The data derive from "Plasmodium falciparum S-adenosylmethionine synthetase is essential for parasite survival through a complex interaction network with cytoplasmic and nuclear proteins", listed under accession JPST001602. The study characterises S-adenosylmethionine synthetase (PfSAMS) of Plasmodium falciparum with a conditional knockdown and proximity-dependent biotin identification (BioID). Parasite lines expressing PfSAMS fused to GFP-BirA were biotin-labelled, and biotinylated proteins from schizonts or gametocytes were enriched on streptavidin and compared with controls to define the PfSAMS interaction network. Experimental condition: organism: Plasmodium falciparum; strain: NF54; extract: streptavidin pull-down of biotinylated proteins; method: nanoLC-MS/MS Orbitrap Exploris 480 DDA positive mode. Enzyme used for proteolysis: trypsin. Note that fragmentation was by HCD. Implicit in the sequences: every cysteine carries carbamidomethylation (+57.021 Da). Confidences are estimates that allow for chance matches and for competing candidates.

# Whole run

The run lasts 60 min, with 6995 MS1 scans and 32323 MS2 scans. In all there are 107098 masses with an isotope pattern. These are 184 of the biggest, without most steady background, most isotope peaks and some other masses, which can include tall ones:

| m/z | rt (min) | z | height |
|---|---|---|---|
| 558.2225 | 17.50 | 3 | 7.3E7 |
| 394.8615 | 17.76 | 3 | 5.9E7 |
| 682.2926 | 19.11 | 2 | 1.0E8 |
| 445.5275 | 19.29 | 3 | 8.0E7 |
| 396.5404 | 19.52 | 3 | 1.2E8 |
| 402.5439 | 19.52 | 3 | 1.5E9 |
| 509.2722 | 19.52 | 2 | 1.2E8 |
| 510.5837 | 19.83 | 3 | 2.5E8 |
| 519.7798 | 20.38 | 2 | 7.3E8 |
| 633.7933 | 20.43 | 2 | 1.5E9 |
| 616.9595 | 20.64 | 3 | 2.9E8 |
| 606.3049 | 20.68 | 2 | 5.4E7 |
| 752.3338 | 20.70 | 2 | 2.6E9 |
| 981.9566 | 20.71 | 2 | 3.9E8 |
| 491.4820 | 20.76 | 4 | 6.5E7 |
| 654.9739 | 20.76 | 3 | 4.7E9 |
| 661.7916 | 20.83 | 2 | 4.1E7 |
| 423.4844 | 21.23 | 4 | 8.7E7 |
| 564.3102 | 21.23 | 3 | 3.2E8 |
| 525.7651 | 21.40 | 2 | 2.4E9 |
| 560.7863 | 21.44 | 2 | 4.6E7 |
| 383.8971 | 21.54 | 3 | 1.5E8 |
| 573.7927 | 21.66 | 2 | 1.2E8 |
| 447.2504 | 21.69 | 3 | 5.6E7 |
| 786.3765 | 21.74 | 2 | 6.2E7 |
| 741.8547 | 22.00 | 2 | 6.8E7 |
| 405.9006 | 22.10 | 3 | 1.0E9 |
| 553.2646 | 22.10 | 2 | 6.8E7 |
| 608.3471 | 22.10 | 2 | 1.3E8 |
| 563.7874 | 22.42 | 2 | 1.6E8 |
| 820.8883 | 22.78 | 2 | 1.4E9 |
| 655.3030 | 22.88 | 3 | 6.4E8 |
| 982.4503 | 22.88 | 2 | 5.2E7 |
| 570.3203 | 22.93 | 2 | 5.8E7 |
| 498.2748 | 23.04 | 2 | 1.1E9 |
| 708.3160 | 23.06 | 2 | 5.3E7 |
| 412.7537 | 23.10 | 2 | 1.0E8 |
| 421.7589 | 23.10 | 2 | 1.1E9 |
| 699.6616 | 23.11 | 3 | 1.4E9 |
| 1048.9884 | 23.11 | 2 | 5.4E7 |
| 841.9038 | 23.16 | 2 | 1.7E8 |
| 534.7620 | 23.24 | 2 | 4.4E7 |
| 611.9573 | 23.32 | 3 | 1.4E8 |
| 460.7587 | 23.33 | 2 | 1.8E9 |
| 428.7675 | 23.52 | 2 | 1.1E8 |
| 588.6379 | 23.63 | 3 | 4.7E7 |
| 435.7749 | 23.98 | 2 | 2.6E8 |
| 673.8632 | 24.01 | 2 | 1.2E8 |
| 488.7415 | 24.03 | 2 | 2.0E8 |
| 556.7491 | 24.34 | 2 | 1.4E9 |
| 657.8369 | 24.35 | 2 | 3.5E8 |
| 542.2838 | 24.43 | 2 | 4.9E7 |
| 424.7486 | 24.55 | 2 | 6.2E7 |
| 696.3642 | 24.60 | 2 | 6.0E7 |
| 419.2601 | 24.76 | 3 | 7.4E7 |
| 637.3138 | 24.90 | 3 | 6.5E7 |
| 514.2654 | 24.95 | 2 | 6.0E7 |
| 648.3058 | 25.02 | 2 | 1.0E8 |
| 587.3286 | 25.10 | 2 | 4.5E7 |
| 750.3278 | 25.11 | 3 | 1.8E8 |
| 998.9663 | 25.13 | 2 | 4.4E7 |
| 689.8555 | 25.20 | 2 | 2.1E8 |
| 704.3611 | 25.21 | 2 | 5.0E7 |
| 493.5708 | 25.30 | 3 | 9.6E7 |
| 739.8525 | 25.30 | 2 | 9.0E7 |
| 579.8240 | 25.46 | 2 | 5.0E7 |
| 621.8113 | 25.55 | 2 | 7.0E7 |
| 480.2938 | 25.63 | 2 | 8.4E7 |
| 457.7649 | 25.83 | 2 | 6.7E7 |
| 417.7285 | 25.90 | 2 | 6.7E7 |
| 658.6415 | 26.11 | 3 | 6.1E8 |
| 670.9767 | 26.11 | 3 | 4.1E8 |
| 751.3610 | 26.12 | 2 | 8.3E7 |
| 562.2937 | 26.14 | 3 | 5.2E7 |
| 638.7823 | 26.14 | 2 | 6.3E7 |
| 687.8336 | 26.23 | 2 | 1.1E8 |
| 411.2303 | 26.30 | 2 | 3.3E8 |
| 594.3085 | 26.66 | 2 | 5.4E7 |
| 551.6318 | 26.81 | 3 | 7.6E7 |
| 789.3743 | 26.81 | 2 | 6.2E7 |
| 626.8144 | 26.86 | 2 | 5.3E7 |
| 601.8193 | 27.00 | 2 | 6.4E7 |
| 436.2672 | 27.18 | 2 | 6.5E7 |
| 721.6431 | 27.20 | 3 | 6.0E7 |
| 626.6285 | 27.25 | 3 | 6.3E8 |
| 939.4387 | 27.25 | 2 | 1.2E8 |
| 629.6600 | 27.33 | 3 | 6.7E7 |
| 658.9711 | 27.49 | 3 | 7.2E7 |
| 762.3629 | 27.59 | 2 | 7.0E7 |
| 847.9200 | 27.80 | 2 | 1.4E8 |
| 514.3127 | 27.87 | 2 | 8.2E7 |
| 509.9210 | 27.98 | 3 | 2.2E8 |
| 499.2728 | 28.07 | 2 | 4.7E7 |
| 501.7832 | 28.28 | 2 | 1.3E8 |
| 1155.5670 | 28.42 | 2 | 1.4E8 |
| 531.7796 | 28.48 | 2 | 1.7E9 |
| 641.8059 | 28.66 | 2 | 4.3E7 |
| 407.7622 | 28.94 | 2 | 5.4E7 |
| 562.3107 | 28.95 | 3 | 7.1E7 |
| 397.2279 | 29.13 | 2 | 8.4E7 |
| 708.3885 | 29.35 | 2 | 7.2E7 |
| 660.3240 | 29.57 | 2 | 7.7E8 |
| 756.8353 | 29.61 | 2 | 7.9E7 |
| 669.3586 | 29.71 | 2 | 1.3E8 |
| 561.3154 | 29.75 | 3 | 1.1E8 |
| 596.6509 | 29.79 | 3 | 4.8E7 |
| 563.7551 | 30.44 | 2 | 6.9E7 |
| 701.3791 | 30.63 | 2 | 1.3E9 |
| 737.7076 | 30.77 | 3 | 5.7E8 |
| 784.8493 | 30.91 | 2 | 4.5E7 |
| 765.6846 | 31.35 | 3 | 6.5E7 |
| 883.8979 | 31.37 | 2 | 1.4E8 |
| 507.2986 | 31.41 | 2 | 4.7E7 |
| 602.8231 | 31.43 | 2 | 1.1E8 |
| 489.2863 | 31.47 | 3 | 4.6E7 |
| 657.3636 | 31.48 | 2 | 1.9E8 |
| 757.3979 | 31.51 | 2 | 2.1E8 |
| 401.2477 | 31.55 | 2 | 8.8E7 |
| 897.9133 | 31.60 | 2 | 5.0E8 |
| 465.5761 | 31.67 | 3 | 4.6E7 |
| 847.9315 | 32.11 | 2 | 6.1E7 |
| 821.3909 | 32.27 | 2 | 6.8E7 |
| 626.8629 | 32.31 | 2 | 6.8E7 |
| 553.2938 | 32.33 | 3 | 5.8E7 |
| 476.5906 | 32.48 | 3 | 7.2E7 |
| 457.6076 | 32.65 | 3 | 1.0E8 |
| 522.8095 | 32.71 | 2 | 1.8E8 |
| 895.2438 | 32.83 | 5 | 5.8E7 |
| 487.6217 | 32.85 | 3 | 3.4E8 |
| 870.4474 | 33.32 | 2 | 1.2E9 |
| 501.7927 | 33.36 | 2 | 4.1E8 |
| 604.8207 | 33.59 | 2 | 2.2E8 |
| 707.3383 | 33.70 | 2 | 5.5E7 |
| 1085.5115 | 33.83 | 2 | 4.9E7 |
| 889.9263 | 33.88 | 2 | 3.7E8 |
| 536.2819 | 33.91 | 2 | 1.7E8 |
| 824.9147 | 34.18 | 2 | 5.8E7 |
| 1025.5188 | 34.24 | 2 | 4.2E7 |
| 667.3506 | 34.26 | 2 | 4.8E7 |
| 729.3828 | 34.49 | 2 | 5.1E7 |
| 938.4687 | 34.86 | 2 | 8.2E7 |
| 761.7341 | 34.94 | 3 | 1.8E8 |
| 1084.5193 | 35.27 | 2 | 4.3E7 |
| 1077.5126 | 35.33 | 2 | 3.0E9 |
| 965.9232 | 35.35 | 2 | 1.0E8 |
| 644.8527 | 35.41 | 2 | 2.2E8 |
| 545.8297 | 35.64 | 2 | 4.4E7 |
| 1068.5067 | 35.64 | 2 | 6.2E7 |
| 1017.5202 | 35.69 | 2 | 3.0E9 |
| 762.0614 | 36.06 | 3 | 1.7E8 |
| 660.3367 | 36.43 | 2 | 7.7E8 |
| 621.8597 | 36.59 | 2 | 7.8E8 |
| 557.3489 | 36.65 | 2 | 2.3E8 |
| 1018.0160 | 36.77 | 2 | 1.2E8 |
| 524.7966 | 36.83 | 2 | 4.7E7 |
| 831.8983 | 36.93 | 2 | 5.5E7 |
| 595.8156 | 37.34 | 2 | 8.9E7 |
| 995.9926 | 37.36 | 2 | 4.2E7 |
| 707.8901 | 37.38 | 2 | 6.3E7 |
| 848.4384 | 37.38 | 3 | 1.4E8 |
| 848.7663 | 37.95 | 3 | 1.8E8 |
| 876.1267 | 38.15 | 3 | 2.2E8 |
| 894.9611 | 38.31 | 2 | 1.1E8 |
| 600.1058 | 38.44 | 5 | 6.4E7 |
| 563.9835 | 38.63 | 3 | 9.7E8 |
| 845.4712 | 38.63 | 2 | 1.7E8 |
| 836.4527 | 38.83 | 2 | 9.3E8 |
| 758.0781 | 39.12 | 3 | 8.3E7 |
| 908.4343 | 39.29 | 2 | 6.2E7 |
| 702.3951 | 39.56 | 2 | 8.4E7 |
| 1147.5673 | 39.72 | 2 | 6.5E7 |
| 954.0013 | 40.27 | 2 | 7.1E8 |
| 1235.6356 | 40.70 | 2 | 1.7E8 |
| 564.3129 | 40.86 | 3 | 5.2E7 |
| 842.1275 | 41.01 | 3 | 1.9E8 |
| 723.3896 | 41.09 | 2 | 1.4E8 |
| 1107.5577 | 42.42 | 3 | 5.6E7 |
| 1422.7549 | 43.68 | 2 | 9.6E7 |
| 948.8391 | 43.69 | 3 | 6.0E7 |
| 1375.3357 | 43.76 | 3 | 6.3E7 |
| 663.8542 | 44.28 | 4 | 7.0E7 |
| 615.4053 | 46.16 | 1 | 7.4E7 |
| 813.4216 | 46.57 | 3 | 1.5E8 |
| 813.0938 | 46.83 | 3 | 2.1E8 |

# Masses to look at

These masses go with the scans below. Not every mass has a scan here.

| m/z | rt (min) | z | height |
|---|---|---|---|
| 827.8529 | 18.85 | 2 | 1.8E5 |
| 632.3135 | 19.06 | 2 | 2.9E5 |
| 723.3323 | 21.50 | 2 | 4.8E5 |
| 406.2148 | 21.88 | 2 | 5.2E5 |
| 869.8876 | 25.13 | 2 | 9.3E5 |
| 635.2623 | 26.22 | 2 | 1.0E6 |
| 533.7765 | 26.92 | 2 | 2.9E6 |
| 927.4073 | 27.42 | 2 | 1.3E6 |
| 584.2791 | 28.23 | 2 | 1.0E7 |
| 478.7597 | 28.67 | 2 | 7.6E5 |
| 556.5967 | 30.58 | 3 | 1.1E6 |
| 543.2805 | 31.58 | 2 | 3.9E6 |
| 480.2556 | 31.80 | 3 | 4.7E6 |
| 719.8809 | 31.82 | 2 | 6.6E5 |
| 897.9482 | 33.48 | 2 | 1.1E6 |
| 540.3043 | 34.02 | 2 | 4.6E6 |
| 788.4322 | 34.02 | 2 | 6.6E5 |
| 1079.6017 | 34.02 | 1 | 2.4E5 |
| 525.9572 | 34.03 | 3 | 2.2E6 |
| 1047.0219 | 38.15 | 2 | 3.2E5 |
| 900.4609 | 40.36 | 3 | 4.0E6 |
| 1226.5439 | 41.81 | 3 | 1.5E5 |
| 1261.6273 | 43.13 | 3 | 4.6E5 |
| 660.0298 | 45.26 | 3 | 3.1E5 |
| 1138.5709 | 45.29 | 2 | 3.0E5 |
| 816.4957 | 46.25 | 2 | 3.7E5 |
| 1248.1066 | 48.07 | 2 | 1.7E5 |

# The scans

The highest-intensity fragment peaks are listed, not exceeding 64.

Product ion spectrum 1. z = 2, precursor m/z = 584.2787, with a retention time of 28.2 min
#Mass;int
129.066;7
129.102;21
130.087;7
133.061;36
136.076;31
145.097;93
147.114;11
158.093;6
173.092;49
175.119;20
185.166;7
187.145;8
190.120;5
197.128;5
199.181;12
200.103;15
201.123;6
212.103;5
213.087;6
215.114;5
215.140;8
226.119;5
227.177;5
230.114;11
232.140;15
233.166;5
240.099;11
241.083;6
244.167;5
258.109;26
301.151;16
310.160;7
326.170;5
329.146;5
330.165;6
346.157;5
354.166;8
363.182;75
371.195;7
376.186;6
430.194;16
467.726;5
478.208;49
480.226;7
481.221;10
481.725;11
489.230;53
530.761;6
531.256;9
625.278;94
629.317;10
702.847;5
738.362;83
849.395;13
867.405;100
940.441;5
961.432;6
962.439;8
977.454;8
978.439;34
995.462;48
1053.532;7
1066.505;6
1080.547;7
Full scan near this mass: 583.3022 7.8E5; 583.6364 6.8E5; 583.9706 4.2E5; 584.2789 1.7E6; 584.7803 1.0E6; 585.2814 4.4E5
Top candidate: TAQELFDMGR
Confidence: very high
Assignments: 145.097: a2, 158.093: y1-NH3, 173.092: b2, 175.119: y1, 200.103: internal-AQ, 215.114: y2-NH3, 230.114: internal-QE-CO, 232.140: y2, 240.099: internal-QE-H2O, 258.109: internal-QE, 301.151: b3, 329.146: internal-AQE, 346.157: y3-NH3, 363.182: y3, 371.195: internal-QEL, 376.186: internal-LFD, 430.194: b4, 478.208: y4, 489.230: y8-H2O^2, 625.278: y5, 738.362: y6, 849.395: y7-H2O, 867.405: y7, 977.454: y8-H2O, 978.439: y8-NH3, 995.462: y8, 1066.505: y9

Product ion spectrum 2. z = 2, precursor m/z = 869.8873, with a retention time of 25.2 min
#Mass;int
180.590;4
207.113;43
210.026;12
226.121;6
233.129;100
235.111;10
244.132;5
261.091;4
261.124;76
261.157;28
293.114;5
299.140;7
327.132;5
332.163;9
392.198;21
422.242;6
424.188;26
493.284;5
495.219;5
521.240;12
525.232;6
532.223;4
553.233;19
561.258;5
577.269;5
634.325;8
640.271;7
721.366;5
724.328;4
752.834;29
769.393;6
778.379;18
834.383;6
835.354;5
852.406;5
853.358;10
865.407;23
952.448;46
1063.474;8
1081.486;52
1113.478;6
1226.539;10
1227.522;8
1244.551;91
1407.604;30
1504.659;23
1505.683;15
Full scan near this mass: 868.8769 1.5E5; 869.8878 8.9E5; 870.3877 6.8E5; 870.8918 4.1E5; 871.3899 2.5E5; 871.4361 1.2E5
Top candidate: AYPYYESSGSLEMNK
Confidence: very high
Assignments: 207.113: a2, 233.129: internal-YP-CO, 235.111: b2, 244.132: y2-NH3, 261.091: internal-EM, 261.124: internal-YP, 261.157: y2, 293.114: internal-YE, 299.140: internal-YY-CO, 327.132: internal-YY, 332.163: b3, 392.198: y3, 424.188: internal-YPY, 495.219: b4, 521.240: y4, 553.233: internal-PYYE, 634.325: y5, 640.271: b5-H2O, 721.366: y6, 752.834: y13^2, 778.379: y7, 834.383: y14^2, 865.407: y8, 952.448: y9, 1063.474: y10-H2O, 1081.486: y10, 1226.539: y11-H2O, 1227.522: y11-NH3, 1244.551: y11, 1407.604: y12, 1504.659: y13

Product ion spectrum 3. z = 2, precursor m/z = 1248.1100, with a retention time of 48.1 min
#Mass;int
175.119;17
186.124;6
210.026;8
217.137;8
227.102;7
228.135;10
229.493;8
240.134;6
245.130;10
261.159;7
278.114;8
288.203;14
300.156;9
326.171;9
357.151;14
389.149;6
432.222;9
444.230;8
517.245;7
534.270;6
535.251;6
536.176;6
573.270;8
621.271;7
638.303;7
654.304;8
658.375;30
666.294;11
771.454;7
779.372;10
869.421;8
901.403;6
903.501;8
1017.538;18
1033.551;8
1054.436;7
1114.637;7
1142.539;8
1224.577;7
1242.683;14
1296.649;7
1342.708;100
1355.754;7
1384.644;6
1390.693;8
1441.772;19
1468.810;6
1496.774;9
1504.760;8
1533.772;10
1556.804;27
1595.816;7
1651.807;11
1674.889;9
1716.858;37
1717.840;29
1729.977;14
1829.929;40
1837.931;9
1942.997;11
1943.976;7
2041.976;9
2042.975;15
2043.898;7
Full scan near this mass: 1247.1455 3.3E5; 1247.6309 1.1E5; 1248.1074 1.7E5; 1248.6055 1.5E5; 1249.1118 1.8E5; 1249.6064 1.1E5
Top candidate: MGSYNILCDVPLDMNEILEIR
Confidence: high
Assignments: 175.119: y1, 228.135: internal-NI, 278.114: internal-YN, 288.203: y2, 326.171: internal-PLD, 389.149: internal-LCD, 536.176: b5-NH3, 666.294: b6, 779.372: b7, 1017.538: y8, 1054.436: b9, 1342.708: y11, 1441.772: y12, 1556.804: y13, 1829.929: y15, 1942.997: y16

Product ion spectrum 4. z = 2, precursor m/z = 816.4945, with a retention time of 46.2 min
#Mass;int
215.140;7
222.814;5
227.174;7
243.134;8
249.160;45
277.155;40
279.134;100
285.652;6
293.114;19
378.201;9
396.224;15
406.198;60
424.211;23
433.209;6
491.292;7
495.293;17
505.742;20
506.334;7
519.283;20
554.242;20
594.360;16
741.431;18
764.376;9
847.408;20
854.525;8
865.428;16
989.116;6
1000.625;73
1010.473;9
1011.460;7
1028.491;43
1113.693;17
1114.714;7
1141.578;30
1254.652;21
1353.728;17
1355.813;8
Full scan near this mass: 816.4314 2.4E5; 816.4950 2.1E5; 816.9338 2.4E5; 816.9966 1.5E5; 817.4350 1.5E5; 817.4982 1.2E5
Top candidate: IYEILPGLQVVFIK
Confidence: high
Assignments: 249.160: a2, 277.155: b2, 378.201: a3, 396.224: internal-PGLQ, 406.198: b3, 495.293: internal-PGLQV, 506.334: y4, 519.283: b4, 594.360: internal-PGLQVV, 1000.625: y9, 1113.693: y10, 1355.813: y12

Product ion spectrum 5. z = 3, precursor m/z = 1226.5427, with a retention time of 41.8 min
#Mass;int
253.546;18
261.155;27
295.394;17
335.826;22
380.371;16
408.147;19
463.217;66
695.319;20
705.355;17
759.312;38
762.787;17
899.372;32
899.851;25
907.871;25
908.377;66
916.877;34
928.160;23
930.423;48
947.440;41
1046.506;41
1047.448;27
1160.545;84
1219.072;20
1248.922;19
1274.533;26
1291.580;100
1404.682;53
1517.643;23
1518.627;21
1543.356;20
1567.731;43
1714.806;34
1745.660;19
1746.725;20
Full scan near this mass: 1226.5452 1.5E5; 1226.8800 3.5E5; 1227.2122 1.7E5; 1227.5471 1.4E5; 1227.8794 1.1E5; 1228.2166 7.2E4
Top candidate: DYLSEAHTENNNELDSMFYIMNVQNELSDNK
Confidence: high
Assignments: 261.155: y2, 463.217: y4, 705.355: y6, 759.312: b13^2, 899.372: b8-H2O, 907.871: b16-H2O^2, 908.377: b16-NH3^2, 916.877: b16^2, 930.423: y8-NH3, 947.440: y8, 1046.506: y9, 1160.545: y10, 1274.533: b11, 1291.580: y11, 1404.682: y12, 1517.643: b13, 1567.731: y13, 1714.806: y14

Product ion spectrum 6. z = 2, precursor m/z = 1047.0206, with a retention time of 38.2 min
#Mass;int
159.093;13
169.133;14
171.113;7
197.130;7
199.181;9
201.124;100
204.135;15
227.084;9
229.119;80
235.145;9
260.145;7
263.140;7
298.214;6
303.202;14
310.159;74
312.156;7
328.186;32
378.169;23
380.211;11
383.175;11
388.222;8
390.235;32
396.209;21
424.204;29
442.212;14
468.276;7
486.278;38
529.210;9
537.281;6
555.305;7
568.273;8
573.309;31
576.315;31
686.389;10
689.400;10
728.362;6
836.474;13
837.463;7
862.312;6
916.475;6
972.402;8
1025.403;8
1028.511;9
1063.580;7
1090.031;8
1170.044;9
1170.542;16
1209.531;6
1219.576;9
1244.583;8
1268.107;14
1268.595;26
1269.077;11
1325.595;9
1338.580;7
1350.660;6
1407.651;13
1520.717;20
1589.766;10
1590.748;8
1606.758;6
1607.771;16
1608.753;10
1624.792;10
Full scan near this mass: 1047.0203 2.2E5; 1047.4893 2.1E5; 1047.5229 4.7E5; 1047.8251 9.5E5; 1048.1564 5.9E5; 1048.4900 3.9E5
Top candidate: VAMKPSEEGVSEYLSK(bio)L
Confidence: low
Assignments: 171.113: b2, 486.278: y2, 555.305: y3-H2O, 573.309: y3, 686.389: y4, 1028.511: b10, 1244.583: b12, 1350.660: y10, 1407.651: b13, 1520.717: b14, 1589.766: b15-H2O, 1590.748: b15-NH3, 1607.771: b15

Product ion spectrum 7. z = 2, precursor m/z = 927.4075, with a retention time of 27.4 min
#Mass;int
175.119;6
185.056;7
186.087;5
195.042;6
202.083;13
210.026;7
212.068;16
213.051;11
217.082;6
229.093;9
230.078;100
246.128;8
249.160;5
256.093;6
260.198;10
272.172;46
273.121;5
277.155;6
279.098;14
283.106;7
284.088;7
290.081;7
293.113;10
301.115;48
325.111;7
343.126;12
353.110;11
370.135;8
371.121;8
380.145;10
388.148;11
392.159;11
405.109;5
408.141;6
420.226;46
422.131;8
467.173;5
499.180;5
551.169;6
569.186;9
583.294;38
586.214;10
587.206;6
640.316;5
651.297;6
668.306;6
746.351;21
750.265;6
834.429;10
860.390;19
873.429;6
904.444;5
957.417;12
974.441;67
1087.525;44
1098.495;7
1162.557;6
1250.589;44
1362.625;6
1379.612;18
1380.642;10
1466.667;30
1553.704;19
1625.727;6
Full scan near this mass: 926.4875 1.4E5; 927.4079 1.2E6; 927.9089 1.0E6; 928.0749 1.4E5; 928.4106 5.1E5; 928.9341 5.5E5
Top candidate: DNASSEYINNYYCIK
Confidence: very high
Assignments: 186.087: internal-NA, 202.083: a2, 212.068: b2-H2O, 213.051: b2-NH3, 217.082: internal-SE, 229.093: internal-NN, 230.078: b2, 249.160: internal-YI-CO, 260.198: y2, 273.121: a3, 277.155: internal-YI, 283.106: b3-H2O, 284.088: b3-NH3, 293.113: internal-EY, 301.115: b3, 370.135: b4-H2O, 371.121: b4-NH3, 380.145: internal-SEY, 388.148: b4, 392.159: internal-NNY, 420.226: y3, 583.294: y4, 586.214: b6-H2O, 746.351: y5, 750.265: b7-NH3, 860.390: y6, 957.417: y7-NH3, 974.441: y7, 1087.525: y8, 1250.589: y9, 1362.625: y10-NH3, 1379.612: y10, 1466.667: y11, 1553.704: y12

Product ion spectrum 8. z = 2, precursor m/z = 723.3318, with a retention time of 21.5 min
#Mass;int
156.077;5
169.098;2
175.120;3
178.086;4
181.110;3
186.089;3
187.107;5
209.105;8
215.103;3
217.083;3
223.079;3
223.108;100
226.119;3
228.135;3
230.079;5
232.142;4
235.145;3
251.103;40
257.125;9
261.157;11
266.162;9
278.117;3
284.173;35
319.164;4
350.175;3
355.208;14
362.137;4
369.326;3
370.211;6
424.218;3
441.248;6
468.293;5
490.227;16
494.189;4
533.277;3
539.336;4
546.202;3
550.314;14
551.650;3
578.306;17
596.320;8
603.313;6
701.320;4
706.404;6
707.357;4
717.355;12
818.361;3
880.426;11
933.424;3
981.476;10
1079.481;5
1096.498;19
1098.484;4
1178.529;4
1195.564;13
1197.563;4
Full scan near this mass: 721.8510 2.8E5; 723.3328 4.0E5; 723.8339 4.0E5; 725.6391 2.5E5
Top candidate: SYVDTYNINDNK
Confidence: very high
Assignments: 187.107: internal-VD-CO, 215.103: internal-VD, 217.083: internal-DT, 223.108: a2, 228.135: internal-NI, 230.079: internal-ND, 251.103: b2, 261.157: y2, 278.117: internal-YN, 350.175: b3, 490.227: y4, 494.189: internal-DTYN, 603.313: y5, 717.355: y6, 880.426: y7, 981.476: y8, 1079.481: y9-NH3, 1096.498: y9, 1178.529: y10-NH3, 1195.564: y10

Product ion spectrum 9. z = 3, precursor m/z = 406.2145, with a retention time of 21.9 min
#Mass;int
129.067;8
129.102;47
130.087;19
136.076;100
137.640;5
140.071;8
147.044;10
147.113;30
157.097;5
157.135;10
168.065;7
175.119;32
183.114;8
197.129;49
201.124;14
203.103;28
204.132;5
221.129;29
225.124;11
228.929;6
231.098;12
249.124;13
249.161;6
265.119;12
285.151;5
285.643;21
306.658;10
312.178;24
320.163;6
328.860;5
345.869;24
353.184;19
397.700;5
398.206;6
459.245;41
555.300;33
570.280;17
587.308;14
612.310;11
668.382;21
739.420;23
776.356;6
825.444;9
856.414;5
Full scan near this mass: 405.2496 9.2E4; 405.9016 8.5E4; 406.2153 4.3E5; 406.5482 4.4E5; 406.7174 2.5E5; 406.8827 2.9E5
Top candidate: unidentified

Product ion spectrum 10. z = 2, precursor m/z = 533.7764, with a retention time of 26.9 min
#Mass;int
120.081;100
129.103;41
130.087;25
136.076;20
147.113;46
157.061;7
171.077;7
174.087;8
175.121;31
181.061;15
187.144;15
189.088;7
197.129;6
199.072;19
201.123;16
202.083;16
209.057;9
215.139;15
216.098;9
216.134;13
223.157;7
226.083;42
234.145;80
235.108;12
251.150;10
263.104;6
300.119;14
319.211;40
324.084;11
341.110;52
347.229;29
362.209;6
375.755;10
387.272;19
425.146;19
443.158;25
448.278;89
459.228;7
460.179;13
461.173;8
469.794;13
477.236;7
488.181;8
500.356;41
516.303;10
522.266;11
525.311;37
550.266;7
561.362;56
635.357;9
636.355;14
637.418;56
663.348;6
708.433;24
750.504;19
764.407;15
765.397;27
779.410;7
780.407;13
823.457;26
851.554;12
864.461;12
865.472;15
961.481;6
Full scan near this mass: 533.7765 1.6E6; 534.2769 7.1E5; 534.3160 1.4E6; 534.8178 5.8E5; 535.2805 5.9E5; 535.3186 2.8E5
Top candidate: ENDFITLSK
Confidence: very high
Assignments: 120.081: imm. F, 129.103: y1-H2O, 130.087: y1-NH3, 147.113: y1, 187.144: internal-IT-CO, 197.129: internal-IT-H2O, 201.123: internal-LS, 215.139: internal-IT, 216.098: a2, 216.134: y2-H2O, 226.083: b2-H2O, 234.145: y2, 235.108: internal-DF-CO, 263.104: internal-DF, 341.110: b3-H2O, 347.229: y3, 362.209: internal-FIT, 448.278: y4, 477.236: internal-DFIT, 488.181: b4-H2O, 561.362: y5, 708.433: y6, 823.457: y7

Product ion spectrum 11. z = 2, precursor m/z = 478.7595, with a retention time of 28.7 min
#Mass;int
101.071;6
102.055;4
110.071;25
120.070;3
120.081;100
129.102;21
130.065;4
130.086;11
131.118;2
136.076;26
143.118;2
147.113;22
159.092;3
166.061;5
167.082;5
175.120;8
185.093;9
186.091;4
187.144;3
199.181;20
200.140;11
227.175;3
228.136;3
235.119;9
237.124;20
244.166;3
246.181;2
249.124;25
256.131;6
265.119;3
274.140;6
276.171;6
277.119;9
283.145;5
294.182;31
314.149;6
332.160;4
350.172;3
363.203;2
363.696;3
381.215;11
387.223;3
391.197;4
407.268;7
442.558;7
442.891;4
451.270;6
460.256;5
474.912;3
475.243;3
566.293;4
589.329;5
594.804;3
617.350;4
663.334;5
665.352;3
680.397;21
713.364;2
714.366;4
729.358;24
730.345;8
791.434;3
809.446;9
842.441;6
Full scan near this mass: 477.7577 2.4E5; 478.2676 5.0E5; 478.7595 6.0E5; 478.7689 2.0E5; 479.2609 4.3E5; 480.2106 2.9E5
Top candidate: FESSVLFK
Confidence: very high
Assignments: 102.055: imm. E, 120.081: imm. F, 129.102: y1-H2O, 130.086: y1-NH3, 147.113: y1, 249.124: a2, 256.131: internal-SSV-H2O, 274.140: internal-SSV, 276.171: y2-H2O, 277.119: b2, 294.182: y2, 387.223: internal-SSVL, 407.268: y3, 663.334: b6, 680.397: y6, 791.434: y7-H2O, 809.446: y7

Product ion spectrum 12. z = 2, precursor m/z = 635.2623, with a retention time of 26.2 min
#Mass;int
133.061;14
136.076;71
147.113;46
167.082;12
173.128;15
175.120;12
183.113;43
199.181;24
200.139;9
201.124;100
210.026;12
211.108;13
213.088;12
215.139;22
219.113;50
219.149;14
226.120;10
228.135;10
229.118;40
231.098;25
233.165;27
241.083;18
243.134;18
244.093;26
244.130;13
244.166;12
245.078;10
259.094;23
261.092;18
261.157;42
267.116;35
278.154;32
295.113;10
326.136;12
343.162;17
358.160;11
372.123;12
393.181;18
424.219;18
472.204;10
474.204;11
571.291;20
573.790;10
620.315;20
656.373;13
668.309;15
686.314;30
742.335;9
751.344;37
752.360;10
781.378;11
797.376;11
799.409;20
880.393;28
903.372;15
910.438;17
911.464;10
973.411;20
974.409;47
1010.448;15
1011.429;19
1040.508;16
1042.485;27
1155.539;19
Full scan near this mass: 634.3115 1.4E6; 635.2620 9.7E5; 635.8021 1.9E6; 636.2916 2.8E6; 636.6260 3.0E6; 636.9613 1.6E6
Top candidate: EEMEMNIDMK
Confidence: very high
Assignments: 147.113: y1, 231.098: a2, 241.083: b2-H2O, 259.094: b2, 278.154: y2, 343.162: internal-NID, 372.123: b3-H2O, 393.181: y3, 474.204: internal-MNID, 620.315: y5, 751.344: y6, 880.393: y7, 1011.429: y8
Likely co-fragmented peptide: EVDQLDFYNK [z=2] - 229.118: b2, 261.157: y2, 424.219: y3, 472.204: b4, 571.291: y4, 686.314: y5, 1010.448: b8, 1042.485: y8

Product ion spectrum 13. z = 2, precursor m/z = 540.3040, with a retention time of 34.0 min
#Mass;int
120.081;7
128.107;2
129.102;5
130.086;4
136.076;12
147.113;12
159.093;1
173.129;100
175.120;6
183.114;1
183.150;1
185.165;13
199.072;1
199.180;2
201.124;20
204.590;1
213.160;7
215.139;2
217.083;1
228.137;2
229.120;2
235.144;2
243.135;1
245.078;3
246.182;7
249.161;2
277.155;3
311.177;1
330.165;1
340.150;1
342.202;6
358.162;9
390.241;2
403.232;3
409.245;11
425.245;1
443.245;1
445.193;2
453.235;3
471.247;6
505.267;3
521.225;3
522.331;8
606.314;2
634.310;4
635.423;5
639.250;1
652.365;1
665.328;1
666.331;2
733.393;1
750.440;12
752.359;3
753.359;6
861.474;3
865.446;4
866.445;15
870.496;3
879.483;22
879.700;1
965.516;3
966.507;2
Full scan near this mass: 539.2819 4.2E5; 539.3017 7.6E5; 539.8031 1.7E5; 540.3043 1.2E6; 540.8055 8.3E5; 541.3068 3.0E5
Top candidate: SLEDILYVK
Confidence: very high
Assignments: 129.102: y1-H2O, 130.086: y1-NH3, 136.076: imm. Y, 147.113: y1, 173.129: a2, 183.114: b2-H2O, 201.124: b2, 215.139: internal-LE-CO, 217.083: internal-ED-CO, 229.120: internal-DI, 243.135: internal-LE, 245.078: internal-ED, 246.182: y2, 249.161: internal-LY-CO, 277.155: internal-LY, 330.165: b3, 340.150: internal-LED-H2O, 342.202: internal-DIL, 358.162: internal-LED, 390.241: internal-ILY, 409.245: y3, 445.193: b4, 471.247: internal-LEDI, 505.267: internal-DILY, 522.331: y4, 750.440: y6, 861.474: y7-H2O, 879.483: y7

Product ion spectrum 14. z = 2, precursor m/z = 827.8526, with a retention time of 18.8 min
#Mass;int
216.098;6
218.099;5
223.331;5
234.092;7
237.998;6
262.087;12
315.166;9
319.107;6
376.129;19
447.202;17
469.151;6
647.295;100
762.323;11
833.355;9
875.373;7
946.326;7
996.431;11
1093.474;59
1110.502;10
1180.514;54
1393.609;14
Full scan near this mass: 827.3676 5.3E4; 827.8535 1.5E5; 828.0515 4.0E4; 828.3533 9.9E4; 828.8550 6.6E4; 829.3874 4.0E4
Top candidate: CTGGVSPYADPNTCR
Confidence: very high
Assignments: 216.098: internal-NT, 234.092: a2, 262.087: b2, 315.166: internal-TGGV, 319.107: b3, 376.129: b4, 647.295: y5, 762.323: y6, 833.355: y7, 875.373: b9-H2O, 996.431: y8, 1093.474: y9, 1180.514: y10, 1393.609: y13

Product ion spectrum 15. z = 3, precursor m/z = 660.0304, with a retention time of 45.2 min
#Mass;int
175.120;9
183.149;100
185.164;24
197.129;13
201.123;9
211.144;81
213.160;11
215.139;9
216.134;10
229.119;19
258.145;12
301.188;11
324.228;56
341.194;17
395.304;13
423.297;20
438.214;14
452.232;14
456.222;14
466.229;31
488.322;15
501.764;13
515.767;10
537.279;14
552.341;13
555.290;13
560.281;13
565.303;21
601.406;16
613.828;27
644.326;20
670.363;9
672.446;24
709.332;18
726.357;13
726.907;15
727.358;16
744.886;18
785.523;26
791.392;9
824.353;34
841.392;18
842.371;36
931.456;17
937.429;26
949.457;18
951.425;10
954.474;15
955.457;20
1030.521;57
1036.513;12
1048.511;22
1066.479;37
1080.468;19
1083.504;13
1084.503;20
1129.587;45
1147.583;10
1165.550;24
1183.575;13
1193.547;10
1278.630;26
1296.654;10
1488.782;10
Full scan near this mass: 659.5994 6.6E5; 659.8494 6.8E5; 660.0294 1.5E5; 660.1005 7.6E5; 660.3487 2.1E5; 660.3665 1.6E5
Top candidate: KDMTFEQAEILALTVLR
Confidence: high
Assignments: 175.120: y1, 216.134: a2, 488.322: y4, 601.406: y5, 672.446: y6, 785.523: y7, 951.425: b8, 1080.468: b9, 1193.547: b10

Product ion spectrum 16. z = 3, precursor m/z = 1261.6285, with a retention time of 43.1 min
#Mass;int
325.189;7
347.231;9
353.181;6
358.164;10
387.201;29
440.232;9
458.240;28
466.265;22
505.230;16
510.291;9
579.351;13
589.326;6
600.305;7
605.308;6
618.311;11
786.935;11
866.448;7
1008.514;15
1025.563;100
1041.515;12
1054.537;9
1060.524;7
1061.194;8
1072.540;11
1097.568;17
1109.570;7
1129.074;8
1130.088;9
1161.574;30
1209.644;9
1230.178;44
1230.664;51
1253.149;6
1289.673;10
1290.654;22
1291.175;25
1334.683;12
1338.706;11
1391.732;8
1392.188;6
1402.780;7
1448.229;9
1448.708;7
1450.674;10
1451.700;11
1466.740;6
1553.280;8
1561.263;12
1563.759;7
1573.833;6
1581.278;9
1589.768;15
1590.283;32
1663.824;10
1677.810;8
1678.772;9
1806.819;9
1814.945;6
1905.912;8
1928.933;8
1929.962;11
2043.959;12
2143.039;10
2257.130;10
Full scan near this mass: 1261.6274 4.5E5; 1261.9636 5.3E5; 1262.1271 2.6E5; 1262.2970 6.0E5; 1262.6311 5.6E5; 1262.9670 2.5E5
Top candidate: SLWAFGPENNSPNILVDDSLFQETNKENLYSIK
Confidence: high
Assignments: 347.231: y3, 387.201: b3, 440.232: b4-H2O, 458.240: b4, 510.291: y4, 605.308: b5, 866.448: y7, 1209.644: y10, 1290.654: y22^2, 1338.706: y11, 1448.229: y25^2, 1450.674: b26-NH3^2, 1466.740: y12, 1561.263: y27^2, 1581.278: y28-NH3^2, 1589.768: y28^2, 1590.283: y28^2+i, 1928.933: y16, 2043.959: y17, 2143.039: y18

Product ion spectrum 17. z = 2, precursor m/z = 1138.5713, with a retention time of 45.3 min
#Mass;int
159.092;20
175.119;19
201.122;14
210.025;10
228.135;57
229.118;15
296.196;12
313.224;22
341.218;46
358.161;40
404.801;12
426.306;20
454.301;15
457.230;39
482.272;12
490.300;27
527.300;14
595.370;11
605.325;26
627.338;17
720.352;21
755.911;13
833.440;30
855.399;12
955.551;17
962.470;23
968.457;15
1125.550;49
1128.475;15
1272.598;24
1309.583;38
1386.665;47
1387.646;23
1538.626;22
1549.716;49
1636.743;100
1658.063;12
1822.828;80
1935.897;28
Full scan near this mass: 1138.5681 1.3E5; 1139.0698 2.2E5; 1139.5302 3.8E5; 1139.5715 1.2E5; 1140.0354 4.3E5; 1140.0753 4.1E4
Top candidate: GGLLLWSYNFYEIDDTTIR
Confidence: very high
Assignments: 159.092: imm. W, 175.119: y1, 201.122: internal-ID-CO, 228.135: b3, 229.118: internal-ID, 313.224: a4, 341.218: b4, 358.161: internal-EID, 426.306: a5, 454.301: b5, 490.300: y4, 605.325: y5, 720.352: y6, 833.440: y7, 962.470: y8, 968.457: y15^2, 1125.550: y9, 1272.598: y10, 1386.665: y11, 1549.716: y12, 1636.743: y13, 1822.828: y14, 1935.897: y15

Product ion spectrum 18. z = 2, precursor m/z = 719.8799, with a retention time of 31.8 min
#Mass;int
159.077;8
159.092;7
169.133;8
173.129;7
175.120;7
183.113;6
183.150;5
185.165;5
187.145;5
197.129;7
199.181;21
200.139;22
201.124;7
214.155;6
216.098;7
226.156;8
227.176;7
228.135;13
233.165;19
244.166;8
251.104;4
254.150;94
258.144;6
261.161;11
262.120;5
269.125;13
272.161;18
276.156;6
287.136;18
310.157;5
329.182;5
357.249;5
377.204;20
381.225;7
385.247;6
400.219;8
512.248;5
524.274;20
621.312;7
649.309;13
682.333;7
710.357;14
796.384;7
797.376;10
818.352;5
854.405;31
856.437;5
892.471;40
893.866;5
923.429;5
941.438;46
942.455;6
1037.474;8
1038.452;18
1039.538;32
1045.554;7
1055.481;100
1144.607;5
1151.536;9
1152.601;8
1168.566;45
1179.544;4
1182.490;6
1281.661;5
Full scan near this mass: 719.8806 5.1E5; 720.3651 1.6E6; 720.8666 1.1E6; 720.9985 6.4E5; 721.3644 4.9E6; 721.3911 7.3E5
Top candidate: ASQIFPLWDHPK
Confidence: very high
Assignments: 159.077: b2, 159.092: imm. W, 226.156: y2-H2O, 244.166: y2, 269.125: b3-H2O, 287.136: b3, 381.225: y3, 400.219: b4, 682.333: y5, 892.471: y7, 1039.538: y8

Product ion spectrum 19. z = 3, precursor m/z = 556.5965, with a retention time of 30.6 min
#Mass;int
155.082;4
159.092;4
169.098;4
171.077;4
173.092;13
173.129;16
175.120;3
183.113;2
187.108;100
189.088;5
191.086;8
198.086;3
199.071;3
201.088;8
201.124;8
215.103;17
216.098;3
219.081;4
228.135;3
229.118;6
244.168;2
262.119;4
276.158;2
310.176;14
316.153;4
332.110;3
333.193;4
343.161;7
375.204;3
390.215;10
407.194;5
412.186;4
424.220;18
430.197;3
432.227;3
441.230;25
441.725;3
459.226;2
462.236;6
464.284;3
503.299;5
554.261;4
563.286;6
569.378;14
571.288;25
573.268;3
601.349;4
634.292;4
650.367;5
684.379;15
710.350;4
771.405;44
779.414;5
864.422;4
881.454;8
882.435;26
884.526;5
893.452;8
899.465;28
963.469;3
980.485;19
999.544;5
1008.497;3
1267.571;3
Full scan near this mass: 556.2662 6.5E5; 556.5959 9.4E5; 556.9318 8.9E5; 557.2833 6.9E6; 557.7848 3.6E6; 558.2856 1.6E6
Top candidate: AESLDDCYLHFAVK
Confidence: high
Assignments: 173.092: a2, 201.088: b2, 464.284: y4, 601.349: y5, 634.292: y10^2, 1267.571: y10
Likely co-fragmented peptide: MSNEFLGWK [z=2] - 219.081: b2, 333.193: y2, 390.215: y3, 503.299: y4, 650.367: y5, 893.452: y7, 980.485: y8

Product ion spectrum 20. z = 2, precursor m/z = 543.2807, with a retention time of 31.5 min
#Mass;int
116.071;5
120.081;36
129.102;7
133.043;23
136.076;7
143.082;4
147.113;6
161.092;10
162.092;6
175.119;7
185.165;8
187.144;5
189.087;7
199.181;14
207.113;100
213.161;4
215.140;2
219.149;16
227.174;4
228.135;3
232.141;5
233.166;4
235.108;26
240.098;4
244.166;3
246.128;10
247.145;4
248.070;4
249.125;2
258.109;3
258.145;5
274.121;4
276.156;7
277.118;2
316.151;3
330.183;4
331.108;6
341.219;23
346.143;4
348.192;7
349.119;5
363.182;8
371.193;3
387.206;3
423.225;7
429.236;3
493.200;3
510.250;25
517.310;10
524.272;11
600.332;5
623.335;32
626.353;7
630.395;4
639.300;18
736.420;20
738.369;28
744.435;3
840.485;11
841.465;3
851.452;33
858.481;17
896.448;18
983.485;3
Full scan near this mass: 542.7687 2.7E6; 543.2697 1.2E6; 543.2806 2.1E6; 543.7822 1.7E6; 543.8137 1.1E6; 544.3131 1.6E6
Top candidate: AYIFSIDEK
Confidence: low
Assignments: 120.081: imm. F, 129.102: y1-H2O, 136.076: imm. Y, 147.113: y1, 207.113: a2, 235.108: b2, 258.145: y2-H2O, 276.156: y2, 316.151: internal-SID, 330.183: b3-H2O, 348.192: b3, 738.369: y6, 851.452: y7
Likely co-fragmented peptide: TSCLLFMGR [z=2] - 175.119: y1, 189.087: b2, 232.141: y2, 349.119: b3, 363.182: y3, 510.250: y4, 623.335: y5, 736.420: y6, 896.448: y7, 983.485: y8

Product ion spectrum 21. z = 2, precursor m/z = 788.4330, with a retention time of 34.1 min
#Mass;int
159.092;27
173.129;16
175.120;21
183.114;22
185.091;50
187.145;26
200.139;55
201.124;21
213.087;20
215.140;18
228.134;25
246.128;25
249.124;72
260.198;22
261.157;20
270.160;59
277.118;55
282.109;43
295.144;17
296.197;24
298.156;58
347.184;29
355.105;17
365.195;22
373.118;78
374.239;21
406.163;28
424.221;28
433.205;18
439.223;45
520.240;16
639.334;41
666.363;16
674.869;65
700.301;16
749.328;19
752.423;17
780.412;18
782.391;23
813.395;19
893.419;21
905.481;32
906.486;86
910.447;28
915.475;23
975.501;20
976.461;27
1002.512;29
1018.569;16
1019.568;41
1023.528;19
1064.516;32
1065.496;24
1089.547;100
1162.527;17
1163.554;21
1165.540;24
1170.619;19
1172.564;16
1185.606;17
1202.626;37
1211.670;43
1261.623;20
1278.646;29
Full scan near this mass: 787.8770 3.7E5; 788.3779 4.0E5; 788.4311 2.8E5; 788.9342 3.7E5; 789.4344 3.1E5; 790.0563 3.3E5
Top candidate: NIHGDYIYLINLK
Confidence: very high
Assignments: 200.139: a2, 228.134: b2, 260.198: y2, 347.184: b3-H2O, 365.195: b3, 374.239: y3, 666.363: y11-NH3^2, 674.869: y11^2, 700.301: b6, 813.395: b7, 976.461: b8, 1089.547: b9, 1185.606: b10-NH3, 1202.626: b10, 1211.670: y10
Likely co-fragmented peptide: DPCLSSYISLYEK [z=2] - 213.087: b2, 373.118: b3, 439.223: y3, 639.334: y5, 752.423: y6, 1002.512: y8

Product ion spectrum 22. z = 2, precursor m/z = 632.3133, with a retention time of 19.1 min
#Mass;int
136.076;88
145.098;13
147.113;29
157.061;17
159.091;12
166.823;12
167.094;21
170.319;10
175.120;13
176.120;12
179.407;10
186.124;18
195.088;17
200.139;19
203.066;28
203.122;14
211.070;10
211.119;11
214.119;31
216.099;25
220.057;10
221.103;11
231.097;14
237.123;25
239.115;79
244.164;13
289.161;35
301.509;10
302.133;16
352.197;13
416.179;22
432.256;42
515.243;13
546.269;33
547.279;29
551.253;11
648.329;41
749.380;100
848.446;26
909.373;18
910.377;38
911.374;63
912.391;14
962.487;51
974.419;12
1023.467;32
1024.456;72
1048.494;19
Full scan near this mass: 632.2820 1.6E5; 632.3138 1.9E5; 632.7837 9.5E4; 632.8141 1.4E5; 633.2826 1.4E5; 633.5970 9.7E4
Top candidate: SDVNVTTN(deam)GISR
Confidence: very high
Assignments: 175.120: y1, 203.066: b2, 302.133: b3, 416.179: b4, 432.256: y4, 515.243: b5, 547.279: y5, 648.329: y6, 749.380: y7, 848.446: y8, 962.487: y9

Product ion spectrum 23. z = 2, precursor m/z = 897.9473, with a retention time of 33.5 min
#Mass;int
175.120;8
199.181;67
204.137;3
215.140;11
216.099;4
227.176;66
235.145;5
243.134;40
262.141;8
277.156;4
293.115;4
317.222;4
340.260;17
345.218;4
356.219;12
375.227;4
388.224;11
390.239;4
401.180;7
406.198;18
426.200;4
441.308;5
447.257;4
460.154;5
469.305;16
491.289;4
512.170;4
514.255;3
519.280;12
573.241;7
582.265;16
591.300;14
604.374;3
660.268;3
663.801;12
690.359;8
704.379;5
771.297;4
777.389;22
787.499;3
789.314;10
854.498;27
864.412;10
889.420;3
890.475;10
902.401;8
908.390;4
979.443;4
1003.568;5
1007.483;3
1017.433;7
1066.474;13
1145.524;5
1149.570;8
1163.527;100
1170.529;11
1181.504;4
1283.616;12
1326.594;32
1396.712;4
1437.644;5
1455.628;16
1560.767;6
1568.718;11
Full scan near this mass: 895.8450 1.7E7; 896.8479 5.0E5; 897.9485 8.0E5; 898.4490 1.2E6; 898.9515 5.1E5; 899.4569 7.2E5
Top candidate: LIIEYPSDCISEIDK
Confidence: very high
Assignments: 199.181: a2, 215.140: internal-IE-CO, 227.176: b2, 243.134: internal-IE, 262.141: y2, 293.115: internal-EY, 340.260: b3, 356.219: internal-IIE, 375.227: y3, 406.198: internal-IEY, 441.308: a4, 460.154: internal-PSDC, 469.305: b4, 519.280: internal-IIEY, 582.265: y10^2, 591.300: y5, 660.268: internal-PSDCIS, 663.801: y11^2, 704.379: y6, 864.412: y7, 979.443: y8, 1066.474: y9, 1145.524: y10-H2O, 1163.527: y10, 1326.594: y11, 1455.628: y12, 1568.718: y13

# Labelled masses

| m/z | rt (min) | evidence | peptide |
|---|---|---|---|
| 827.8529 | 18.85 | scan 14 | CTGGVSPYADPNTCR |
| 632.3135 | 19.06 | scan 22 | SDVNVTTN(deam)GISR |
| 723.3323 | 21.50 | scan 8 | SYVDTYNINDNK |
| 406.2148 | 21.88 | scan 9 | no label |
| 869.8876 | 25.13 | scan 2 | AYPYYESSGSLEMNK |
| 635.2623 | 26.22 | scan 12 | EEMEMNIDMK |
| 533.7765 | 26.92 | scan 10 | ENDFITLSK |
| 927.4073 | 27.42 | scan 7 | DNASSEYINNYYCIK |
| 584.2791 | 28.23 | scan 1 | TAQELFDMGR |
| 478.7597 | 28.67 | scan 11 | FESSVLFK |
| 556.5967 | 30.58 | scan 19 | AESLDDCYLHFAVK |
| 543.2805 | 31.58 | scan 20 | AYIFSIDEK (only a guess) |
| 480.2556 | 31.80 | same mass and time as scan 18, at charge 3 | ASQIFPLWDHPK |
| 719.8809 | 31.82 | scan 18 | ASQIFPLWDHPK |
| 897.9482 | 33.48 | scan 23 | LIIEYPSDCISEIDK |
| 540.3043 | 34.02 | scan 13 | SLEDILYVK |
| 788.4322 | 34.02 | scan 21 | NIHGDYIYLINLK |
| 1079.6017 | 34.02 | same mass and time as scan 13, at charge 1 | SLEDILYVK |
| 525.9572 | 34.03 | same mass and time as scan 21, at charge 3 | NIHGDYIYLINLK |
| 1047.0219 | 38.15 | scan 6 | VAMKPSEEGVSEYLSK(bio)L (only a guess) |
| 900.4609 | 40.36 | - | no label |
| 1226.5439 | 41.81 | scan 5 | DYLSEAHTENNNELDSMFYIMNVQNELSDNK |
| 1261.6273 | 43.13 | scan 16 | SLWAFGPENNSPNILVDDSLFQETNKENLYSIK |
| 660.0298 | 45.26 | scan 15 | KDMTFEQAEILALTVLR |
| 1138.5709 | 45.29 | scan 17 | GGLLLWSYNFYEIDDTTIR |
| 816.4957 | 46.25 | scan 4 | IYEILPGLQVVFIK |
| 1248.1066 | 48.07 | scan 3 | MGSYNILCDVPLDMNEILEIR |